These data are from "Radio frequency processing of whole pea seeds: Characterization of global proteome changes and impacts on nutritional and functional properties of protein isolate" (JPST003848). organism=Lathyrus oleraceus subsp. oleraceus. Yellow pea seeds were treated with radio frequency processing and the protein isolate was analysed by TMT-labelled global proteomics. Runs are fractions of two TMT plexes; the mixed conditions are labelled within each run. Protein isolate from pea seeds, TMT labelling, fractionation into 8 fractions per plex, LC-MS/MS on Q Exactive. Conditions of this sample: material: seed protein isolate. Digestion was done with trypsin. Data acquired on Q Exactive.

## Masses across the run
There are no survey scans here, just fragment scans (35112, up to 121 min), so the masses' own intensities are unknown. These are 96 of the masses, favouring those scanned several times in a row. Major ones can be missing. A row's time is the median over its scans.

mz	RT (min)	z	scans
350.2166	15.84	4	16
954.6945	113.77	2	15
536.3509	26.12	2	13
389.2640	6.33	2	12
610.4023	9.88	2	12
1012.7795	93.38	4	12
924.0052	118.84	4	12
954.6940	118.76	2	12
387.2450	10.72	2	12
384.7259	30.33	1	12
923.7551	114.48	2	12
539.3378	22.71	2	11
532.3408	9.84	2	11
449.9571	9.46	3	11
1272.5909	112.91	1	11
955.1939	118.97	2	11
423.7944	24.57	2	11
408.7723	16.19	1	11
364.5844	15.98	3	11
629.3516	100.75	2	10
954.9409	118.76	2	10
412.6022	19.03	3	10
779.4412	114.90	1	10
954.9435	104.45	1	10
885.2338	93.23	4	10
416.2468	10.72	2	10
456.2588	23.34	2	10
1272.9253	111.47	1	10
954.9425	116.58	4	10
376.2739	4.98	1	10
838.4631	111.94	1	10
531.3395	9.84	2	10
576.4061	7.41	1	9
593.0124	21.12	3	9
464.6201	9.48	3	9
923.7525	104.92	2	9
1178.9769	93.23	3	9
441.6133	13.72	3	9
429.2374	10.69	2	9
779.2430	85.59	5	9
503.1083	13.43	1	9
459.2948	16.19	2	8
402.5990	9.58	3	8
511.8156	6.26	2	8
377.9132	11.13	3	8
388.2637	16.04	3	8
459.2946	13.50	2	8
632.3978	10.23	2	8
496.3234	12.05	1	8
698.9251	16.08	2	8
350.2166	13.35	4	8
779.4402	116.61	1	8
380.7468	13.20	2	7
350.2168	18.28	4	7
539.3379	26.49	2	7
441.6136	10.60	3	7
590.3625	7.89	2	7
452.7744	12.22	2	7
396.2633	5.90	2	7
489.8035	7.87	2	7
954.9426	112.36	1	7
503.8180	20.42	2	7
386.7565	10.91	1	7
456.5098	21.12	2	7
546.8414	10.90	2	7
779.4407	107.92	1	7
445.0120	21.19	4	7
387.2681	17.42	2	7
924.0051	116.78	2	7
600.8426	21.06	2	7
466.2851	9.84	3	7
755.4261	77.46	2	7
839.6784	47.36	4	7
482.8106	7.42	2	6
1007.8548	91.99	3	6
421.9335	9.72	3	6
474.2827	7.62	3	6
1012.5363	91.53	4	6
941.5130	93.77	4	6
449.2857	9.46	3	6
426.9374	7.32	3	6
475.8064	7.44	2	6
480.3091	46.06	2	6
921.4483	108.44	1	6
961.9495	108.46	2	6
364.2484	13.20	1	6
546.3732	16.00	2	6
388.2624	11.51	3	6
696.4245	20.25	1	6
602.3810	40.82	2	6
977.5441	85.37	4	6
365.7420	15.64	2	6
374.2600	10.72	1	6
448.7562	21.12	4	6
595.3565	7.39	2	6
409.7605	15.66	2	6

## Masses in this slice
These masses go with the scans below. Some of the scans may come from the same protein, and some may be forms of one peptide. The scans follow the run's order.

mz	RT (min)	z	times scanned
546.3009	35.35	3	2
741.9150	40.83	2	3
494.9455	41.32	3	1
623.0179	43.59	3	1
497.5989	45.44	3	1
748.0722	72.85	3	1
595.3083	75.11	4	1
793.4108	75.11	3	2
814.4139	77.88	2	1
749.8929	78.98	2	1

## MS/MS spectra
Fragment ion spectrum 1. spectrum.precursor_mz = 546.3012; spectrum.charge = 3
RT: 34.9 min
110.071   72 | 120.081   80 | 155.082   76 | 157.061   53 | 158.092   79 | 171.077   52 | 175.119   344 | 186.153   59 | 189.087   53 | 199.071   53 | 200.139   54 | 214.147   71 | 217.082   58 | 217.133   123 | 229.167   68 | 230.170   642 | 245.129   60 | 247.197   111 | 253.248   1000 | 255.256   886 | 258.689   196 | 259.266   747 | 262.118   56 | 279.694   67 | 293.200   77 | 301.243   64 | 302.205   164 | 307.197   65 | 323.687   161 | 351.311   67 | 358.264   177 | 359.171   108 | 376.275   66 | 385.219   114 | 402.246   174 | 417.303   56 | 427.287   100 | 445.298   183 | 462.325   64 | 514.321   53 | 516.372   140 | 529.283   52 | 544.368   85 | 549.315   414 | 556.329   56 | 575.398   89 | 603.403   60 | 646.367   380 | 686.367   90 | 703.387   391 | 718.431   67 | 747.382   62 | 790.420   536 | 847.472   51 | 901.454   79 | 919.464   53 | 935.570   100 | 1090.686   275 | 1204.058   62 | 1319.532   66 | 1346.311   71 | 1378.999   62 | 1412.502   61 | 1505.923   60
Proposed peptides:
1. K(tmt)SVSSESGPFNLR [0.65]
2. (tmt)-KSVSSESGPFNLR [0.35]
Positional isomers that this scan does not fully resolve.
What each peak is under the best match: 120.08 imm. F; 158.09 y1-NH3; 175.12 y1; 214.15 b2-H2O++; 230.17 whole tag; 307.20 b4-H2O++; 323.69 y5++; 359.17 PFN internal; 385.22 y3-NH3; 402.25 y3; 417.30 a2; 427.29 b2-H2O; 445.30 b2; 516.37 a3; 544.37 b3; 549.32 y4; 646.37 y5; 686.37 y6-NH3; 703.39 y6; 718.43 b5; 790.42 y7; 847.47 b6; 901.45 y8-H2O; 919.46 y8

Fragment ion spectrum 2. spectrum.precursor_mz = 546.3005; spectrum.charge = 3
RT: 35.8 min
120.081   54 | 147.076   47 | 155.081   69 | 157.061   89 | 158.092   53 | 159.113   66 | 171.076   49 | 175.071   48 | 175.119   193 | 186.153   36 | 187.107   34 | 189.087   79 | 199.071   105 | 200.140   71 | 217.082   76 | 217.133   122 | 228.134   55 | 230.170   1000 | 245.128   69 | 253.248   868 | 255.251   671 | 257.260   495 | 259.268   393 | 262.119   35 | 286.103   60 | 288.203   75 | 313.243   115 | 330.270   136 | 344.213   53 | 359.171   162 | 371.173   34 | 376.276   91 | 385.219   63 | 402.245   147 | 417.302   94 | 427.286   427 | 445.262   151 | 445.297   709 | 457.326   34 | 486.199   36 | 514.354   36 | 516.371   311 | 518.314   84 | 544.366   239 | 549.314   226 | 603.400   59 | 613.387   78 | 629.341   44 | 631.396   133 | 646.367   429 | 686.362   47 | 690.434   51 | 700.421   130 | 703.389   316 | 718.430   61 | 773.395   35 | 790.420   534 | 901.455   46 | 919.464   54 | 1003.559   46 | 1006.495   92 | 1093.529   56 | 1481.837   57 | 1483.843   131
Proposed peptides:
1. K(tmt)SVSSESGPFNLR [0.95]
2. (tmt)-KSVSSESGPFNLR [0.05]
Positional isomers that this scan does not fully resolve.
What each peak is under the best match: 120.08 imm. F; 147.08 SS-CO internal; 155.08 GP internal; 157.06 SS-H2O internal; 158.09 y1-NH3; 159.11 SV-CO internal; 175.07 SS internal; 175.12 y1; 187.11 SV internal; 189.09 SE-CO internal; 199.07 SE-H2O internal; 200.14 NL-CO internal; 217.08 SE internal; 217.13 PF-CO internal; 228.13 NL internal; 230.17 whole tag; 245.13 PF internal; 262.12 FN internal; 288.20 y2; 330.27 a1; 359.17 PFN internal; 385.22 y3-NH3; 402.25 y3; 417.30 a2; 427.29 b2-H2O; 445.30 b2; 516.37 a3; 544.37 b3; 549.31 y4; 603.40 a4; 613.39 b4-H2O; 629.34 y5-NH3; 631.40 b4; 646.37 y5; 686.36 y6-NH3; 690.43 a5; 700.42 b5-H2O; 703.39 y6; 718.43 b5; 773.40 y7-NH3; 790.42 y7; 901.46 y8-H2O; 919.46 y8; 1006.50 y9; 1093.53 y10

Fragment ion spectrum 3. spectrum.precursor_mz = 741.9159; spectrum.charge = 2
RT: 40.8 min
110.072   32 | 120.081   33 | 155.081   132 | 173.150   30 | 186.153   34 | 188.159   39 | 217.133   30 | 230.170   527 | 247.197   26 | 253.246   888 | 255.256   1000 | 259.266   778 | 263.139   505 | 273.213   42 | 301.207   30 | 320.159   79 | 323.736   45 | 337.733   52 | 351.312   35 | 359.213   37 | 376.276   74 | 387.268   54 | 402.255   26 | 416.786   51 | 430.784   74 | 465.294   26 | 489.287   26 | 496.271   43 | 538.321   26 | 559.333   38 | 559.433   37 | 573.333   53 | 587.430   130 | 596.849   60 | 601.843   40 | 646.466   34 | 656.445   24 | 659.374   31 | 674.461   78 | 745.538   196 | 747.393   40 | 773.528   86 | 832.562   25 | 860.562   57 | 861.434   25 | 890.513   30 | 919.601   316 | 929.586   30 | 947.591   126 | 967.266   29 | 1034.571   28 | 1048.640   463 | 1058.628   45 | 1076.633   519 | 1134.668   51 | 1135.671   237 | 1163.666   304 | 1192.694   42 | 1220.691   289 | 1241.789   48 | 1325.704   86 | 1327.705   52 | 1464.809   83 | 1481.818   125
Proposed peptides:
1. (tmt)-K(tmt)SVSSESGPF [0.99]
What each peak is: 120.08 imm. F; 230.17 whole tag; 263.14 y2; 320.16 y3; 465.29 b5-H2O++; 559.43 a1; 573.33 b7-H2O++; 587.43 b1; 601.84 b8-H2O++; 646.47 a2; 656.45 b2-H2O; 659.37 b9++; 674.46 b2; 745.54 a3; 773.53 b3; 832.56 a4; 860.56 b4; 919.60 a5; 929.59 b5-H2O; 947.59 b5; 1048.64 a6; 1058.63 b6-H2O; 1076.63 b6; 1135.67 a7; 1163.67 b7; 1192.69 a8; 1220.69 b8

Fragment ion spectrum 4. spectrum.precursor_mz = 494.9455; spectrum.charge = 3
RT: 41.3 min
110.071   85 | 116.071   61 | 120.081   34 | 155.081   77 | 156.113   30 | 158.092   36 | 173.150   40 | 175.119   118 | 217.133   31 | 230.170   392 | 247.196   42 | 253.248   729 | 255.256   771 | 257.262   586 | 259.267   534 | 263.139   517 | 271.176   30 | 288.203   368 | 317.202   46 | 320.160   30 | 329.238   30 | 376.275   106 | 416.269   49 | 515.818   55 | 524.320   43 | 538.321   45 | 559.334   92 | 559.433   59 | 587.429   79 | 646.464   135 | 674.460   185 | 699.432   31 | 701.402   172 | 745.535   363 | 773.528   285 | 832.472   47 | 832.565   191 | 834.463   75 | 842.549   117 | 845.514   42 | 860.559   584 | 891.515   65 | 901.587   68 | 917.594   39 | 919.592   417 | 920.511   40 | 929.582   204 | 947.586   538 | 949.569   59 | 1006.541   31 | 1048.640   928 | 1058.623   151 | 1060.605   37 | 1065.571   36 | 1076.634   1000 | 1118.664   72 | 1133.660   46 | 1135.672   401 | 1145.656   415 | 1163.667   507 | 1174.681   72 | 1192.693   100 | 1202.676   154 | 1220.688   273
Same neutral mass as scan 3, in a different charge state and at about the same time. Recurring here: that scan's b3, b4, b5, b6, b7, b8, y2 and y3.
Proposed peptides:
1. (tmt)-K(tmt)SVSSESGPF [0.99]
What each peak is: 120.08 imm. F; 155.08 GP internal; 230.17 whole tag; 263.14 y2; 320.16 y3; 559.43 a1; 587.43 b1; 646.46 a2; 674.46 b2; 745.54 a3; 773.53 b3; 832.57 a4; 842.55 b4-H2O; 860.56 b4; 919.59 a5; 929.58 b5-H2O; 947.59 b5; 1048.64 a6; 1058.62 b6-H2O; 1076.63 b6; 1135.67 a7; 1145.66 b7-H2O; 1163.67 b7; 1192.69 a8; 1202.68 b8-H2O; 1220.69 b8

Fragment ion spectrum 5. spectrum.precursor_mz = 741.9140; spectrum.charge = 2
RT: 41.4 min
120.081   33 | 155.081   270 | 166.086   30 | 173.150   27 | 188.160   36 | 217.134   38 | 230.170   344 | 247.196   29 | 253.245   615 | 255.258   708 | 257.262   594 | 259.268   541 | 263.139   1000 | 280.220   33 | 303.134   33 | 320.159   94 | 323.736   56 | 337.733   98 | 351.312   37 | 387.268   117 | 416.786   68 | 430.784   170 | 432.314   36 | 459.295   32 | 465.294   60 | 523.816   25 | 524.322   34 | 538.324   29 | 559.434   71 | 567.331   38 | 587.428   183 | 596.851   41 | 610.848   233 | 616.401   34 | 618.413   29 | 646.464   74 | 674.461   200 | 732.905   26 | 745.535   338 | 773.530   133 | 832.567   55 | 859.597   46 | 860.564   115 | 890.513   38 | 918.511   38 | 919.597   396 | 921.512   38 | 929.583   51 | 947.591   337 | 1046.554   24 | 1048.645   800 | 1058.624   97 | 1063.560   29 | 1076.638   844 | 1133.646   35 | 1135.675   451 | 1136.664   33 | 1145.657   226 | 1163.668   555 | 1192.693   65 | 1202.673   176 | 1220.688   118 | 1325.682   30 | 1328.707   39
Same neutral mass as scan 4, in a different charge state and at about the same time. Shared peaks include scan 4's b3, b4, b5, b6, b7, b8, y2 and y3.
Proposed peptides:
1. (tmt)-K(tmt)SVSSESGPF [0.99]
What each peak is: 120.08 imm. F; 155.08 GP internal; 166.09 y1; 230.17 whole tag; 263.14 y2; 320.16 y3; 465.29 b5-H2O++; 559.43 a1; 587.43 b1; 610.85 b8++; 646.46 a2; 674.46 b2; 732.91 parent-H2O++; 745.54 a3; 773.53 b3; 832.57 a4; 860.56 b4; 919.60 a5; 929.58 b5-H2O; 947.59 b5; 1048.65 a6; 1058.62 b6-H2O; 1076.64 b6; 1135.68 a7; 1145.66 b7-H2O; 1163.67 b7; 1192.69 a8; 1202.67 b8-H2O; 1220.69 b8

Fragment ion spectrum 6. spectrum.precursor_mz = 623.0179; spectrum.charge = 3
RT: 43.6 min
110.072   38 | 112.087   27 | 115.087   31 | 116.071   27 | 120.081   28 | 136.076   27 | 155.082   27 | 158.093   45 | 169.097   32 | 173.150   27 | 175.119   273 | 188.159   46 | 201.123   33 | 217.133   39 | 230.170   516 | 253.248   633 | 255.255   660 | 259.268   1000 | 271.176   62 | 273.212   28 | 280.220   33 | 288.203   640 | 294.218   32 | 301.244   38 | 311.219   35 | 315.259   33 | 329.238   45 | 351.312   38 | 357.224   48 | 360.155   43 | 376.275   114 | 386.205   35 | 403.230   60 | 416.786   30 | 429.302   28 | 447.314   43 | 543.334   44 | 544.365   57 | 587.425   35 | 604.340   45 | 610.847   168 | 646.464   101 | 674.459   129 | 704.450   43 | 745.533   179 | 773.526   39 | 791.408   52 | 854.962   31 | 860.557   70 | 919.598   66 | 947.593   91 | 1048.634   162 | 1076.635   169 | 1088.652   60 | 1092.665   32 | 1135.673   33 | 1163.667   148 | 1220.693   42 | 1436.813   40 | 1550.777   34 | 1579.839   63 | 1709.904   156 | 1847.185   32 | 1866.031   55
Relative to scan 3, the neutral mass is about 384.21 Da heavier. Recurring here: that scan's b1, b2, b3, b4, b5, b6, b7 and b8.
Proposed peptides:
1. (tmt)-K(tmt)SVSSESGPFN(deam)LR [0.99]
What each peak is: 112.09 imm. R-NH3; 120.08 imm. F; 158.09 y1-NH3; 175.12 y1; 230.17 whole tag; 271.18 y2-NH3; 288.20 y2; 294.22 b1++; 360.16 PFN(deam) internal; 386.21 y3-NH3; 403.23 y3; 587.43 b1; 610.85 b8++; 646.46 a2; 674.46 b2; 745.53 a3; 773.53 b3; 791.41 y7; 860.56 b4; 919.60 a5; 947.59 b5; 1048.63 a6; 1076.64 b6; 1135.67 a7; 1163.67 b7; 1220.69 b8; 1579.84 b11

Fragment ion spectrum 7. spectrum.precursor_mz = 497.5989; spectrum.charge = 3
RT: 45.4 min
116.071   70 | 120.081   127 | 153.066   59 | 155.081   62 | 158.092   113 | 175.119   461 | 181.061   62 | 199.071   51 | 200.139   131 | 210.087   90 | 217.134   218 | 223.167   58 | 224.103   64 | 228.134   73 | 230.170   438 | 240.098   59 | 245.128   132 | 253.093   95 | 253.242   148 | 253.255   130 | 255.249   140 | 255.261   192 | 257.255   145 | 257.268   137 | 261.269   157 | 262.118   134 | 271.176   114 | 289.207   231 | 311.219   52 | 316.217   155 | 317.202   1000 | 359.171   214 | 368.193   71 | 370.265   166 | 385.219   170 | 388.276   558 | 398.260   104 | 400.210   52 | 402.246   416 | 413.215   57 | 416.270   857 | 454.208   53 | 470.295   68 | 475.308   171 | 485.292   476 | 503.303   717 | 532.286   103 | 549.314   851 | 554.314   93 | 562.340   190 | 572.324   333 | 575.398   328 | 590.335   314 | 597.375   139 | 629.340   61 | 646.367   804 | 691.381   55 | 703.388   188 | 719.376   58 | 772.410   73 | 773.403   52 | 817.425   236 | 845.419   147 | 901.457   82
Compared with scan 2, the neutral mass is about 146.10 Da lighter. The peaks in common include scan 2's y1, y3, y4, y5 and y6.
Proposed peptides:
1. (tmt)-SVSSES(-h2o)GPFNLR [0.85]
What each peak is: 120.08 imm. F; 155.08 GP internal; 158.09 y1-NH3; 175.12 y1; 181.06 ES(-h2o)-H2O internal; 199.07 ES(-h2o) internal; 200.14 NL-CO internal; 217.13 PF-CO internal; 224.10 S(-h2o)GP internal; 228.13 NL internal; 230.17 whole tag; 245.13 PF internal; 262.12 FN internal; 271.18 y2-NH3; 289.21 a1; 317.20 b1; 359.17 PFN internal; 385.22 y3-NH3; 388.28 a2; 398.26 b2-H2O; 402.25 y3; 416.27 b2; 475.31 a3; 485.29 b3-H2O; 503.30 b3; 532.29 y4-NH3; 549.31 y4; 562.34 a4; 572.32 b4-H2O; 590.34 b4; 629.34 y5-NH3; 646.37 y5; 691.38 a5; 703.39 y6; 719.38 b5; 772.41 y7; 817.43 a7; 845.42 b7; 901.46 y8

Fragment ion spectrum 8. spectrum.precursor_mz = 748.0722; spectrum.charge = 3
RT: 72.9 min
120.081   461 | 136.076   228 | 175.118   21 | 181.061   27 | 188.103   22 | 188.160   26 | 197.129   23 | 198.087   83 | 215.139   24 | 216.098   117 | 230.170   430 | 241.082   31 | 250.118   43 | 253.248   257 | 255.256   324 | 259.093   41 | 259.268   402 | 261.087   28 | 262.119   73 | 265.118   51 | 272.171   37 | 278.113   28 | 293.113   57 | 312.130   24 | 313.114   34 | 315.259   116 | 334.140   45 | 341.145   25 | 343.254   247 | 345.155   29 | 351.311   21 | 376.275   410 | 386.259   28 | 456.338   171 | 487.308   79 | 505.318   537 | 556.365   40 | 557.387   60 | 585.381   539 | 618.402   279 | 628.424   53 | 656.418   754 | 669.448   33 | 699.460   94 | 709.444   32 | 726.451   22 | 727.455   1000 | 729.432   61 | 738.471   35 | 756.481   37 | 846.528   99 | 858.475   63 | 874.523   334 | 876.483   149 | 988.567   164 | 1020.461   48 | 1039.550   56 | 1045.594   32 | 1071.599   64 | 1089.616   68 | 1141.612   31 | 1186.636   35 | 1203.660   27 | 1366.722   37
Proposed peptides:
1. (tmt)-ILEAAFNTNYEEIEK(tmt) [0.99]
What each peak is: 120.08 imm. F; 136.08 imm. Y; 188.10 NT-CO internal; 198.09 NT-H2O internal; 216.10 NT internal; 230.17 whole tag; 241.08 EE-H2O internal; 250.12 NY-CO internal; 259.09 EE internal; 262.12 FN internal; 265.12 YE-CO internal; 278.11 NY internal; 293.11 YE internal; 315.26 a1; 343.25 b1; 376.28 y1; 456.34 b2; 487.31 y2-H2O; 505.32 y2; 557.39 a3; 585.38 b3; 618.40 y3; 628.42 a4; 656.42 b4; 699.46 a5; 709.44 b5-H2O; 727.46 b5; 729.43 y4-H2O; 846.53 a6; 858.48 y5-H2O; 874.52 b6; 876.48 y5; 988.57 b7; 1039.55 y6; 1071.60 b8-H2O; 1089.62 b8; 1186.64 b9-NH3; 1203.66 b9; 1366.72 b10

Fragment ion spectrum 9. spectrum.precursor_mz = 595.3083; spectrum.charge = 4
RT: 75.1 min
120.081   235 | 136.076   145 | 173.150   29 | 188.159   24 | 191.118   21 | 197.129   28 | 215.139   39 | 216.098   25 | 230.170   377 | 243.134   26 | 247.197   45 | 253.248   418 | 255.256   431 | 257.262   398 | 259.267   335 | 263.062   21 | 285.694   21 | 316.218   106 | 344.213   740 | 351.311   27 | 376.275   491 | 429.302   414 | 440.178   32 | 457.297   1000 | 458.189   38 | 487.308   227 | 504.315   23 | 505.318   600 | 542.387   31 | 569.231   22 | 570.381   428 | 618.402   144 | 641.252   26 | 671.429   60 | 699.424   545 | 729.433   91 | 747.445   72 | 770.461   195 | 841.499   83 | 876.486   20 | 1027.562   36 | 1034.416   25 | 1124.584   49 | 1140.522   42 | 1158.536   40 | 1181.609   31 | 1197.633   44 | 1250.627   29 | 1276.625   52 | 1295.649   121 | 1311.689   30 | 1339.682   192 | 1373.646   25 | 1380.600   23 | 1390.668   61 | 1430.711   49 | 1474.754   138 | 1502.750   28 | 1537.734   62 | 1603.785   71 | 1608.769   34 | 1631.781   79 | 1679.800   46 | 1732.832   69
Proposed peptides: unidentified

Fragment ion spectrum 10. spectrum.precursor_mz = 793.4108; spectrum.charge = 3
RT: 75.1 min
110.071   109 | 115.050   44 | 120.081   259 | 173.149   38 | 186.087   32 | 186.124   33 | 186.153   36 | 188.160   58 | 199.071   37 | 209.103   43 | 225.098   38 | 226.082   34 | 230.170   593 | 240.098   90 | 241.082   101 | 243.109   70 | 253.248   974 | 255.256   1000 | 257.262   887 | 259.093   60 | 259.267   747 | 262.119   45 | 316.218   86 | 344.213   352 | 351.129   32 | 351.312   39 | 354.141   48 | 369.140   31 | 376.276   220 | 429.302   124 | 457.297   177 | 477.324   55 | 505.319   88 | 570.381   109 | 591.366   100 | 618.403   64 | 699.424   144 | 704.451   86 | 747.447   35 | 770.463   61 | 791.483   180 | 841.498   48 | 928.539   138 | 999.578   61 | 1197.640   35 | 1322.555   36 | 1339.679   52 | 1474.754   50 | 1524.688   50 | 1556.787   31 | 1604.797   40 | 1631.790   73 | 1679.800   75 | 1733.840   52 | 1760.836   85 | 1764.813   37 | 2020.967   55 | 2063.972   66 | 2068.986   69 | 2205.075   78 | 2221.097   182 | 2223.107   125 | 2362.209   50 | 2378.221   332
Compared with scan 8, this peptide measures about 136.02 Da heavier. Recurring here: scan 8's y1, y2 and y3.
Proposed peptides:
1. (tmt)-NILEAAFNTNYEEIEK(tmt) plus a sodium ion in place of a proton (+21.982 Da), site not determined [0.90]
What each peak is: 120.08 imm. F; 230.17 whole tag; 316.22 a1; 344.21 b1; 376.28 y1; 429.30 a2; 457.30 b2; 505.32 y2; 570.38 b3; 618.40 y3; 699.42 b4; 747.45 y4; 770.46 b5; 841.50 b6; 1631.79 b12; 1679.80 y12; 1760.84 b13; 2378.22 parent

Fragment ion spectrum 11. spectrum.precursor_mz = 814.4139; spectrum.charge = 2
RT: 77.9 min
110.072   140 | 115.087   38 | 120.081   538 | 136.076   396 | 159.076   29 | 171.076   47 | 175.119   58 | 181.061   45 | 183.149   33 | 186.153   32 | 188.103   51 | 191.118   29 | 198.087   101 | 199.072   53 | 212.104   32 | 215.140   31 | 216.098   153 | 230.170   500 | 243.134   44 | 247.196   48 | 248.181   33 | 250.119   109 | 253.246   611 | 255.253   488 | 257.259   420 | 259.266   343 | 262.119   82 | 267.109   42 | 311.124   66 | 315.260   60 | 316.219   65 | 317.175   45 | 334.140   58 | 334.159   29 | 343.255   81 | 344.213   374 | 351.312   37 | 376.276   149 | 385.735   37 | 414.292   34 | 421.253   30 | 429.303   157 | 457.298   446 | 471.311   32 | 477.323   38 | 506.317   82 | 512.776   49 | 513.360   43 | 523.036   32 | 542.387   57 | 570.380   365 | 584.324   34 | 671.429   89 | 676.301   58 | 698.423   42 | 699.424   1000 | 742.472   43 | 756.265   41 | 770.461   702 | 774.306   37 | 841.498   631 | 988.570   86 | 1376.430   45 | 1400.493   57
Relative to scan 10, this peptide measures about 750.40 Da lighter. Recurring here: scan 10's b1, b2, b3, b4, b5 and b6.
Proposed peptides:
1. (tmt)-NILEAAFNTNYE [0.99]
What each peak is: 120.08 imm. F; 136.08 imm. Y; 188.10 NT-CO internal; 198.09 NT-H2O internal; 215.14 LE-CO internal; 216.10 NT internal; 230.17 whole tag; 243.13 LE internal; 262.12 FN internal; 311.12 y2; 316.22 a1; 344.21 b1; 429.30 a2; 457.30 b2; 542.39 a3; 570.38 b3; 671.43 a4; 699.42 b4; 770.46 b5; 841.50 b6; 988.57 b7

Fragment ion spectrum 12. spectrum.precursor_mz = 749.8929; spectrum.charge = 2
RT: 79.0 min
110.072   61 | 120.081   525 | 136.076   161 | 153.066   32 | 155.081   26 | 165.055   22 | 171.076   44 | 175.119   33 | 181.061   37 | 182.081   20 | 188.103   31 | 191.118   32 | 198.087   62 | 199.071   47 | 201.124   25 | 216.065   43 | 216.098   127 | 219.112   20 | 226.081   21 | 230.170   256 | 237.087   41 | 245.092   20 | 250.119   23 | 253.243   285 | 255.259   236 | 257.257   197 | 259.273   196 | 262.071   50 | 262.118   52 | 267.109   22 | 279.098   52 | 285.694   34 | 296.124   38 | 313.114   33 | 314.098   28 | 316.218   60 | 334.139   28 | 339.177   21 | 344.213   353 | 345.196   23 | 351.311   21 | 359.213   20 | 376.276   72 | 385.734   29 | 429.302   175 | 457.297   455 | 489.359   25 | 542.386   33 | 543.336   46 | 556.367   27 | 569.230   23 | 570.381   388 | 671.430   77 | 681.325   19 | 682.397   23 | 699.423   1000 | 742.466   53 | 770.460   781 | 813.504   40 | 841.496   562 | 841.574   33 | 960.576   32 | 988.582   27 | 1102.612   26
Relative to scan 11, the neutral mass is about 129.04 Da lighter. Shared peaks include scan 11's b1, b2, b3, b4, b5 and b6. Shifted by that mass: that scan's y2 to 182.08 (y1 here).
Proposed peptides:
1. (tmt)-NILEAAFNTNY [0.99]
What each peak is: 120.08 imm. F; 136.08 imm. Y; 182.08 y1; 188.10 NT-CO internal; 191.12 AF-CO internal; 198.09 NT-H2O internal; 216.10 NT internal; 219.11 AF internal; 230.17 whole tag; 262.12 FN internal; 279.10 y2-NH3; 296.12 y2; 316.22 a1; 344.21 b1; 429.30 a2; 457.30 b2; 542.39 a3; 570.38 b3; 671.43 a4; 682.40 b4-NH3; 699.42 b4; 742.47 a5; 770.46 b5; 813.50 a6; 841.50 b6; 1102.61 b8

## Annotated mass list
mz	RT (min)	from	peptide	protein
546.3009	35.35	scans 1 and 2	K(tmt)SVSSESGPFNLR (site uncertain)	vc-2
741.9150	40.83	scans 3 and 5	(tmt)-K(tmt)SVSSESGPF	vc-2
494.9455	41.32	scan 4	(tmt)-K(tmt)SVSSESGPF	vc-2
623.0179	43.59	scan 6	(tmt)-K(tmt)SVSSESGPFN(deam)LR	vc-2
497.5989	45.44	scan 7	(tmt)-SVSSES(-h2o)GPFNLR	vc-2
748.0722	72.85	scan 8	(tmt)-ILEAAFNTNYEEIEK(tmt)	vc-2
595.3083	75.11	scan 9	unlabelled	-
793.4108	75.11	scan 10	(tmt)-NILEAAFNTNYEEIEK(tmt) with a sodium ion in place of a proton (+21.982 Da) (unlocalised)	vc-2
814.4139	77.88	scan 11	(tmt)-NILEAAFNTNYE	vc-2
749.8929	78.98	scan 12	(tmt)-NILEAAFNTNY	vc-2

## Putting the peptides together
- Scans 1, 2, 3, 4, 5, 6, 7, 8, 10, 11 and 12: 7 peptides of Vicilin 47k (vc-2, D3VNE0). These scans cover residues 180-195 and 244-256 of its 441 residues.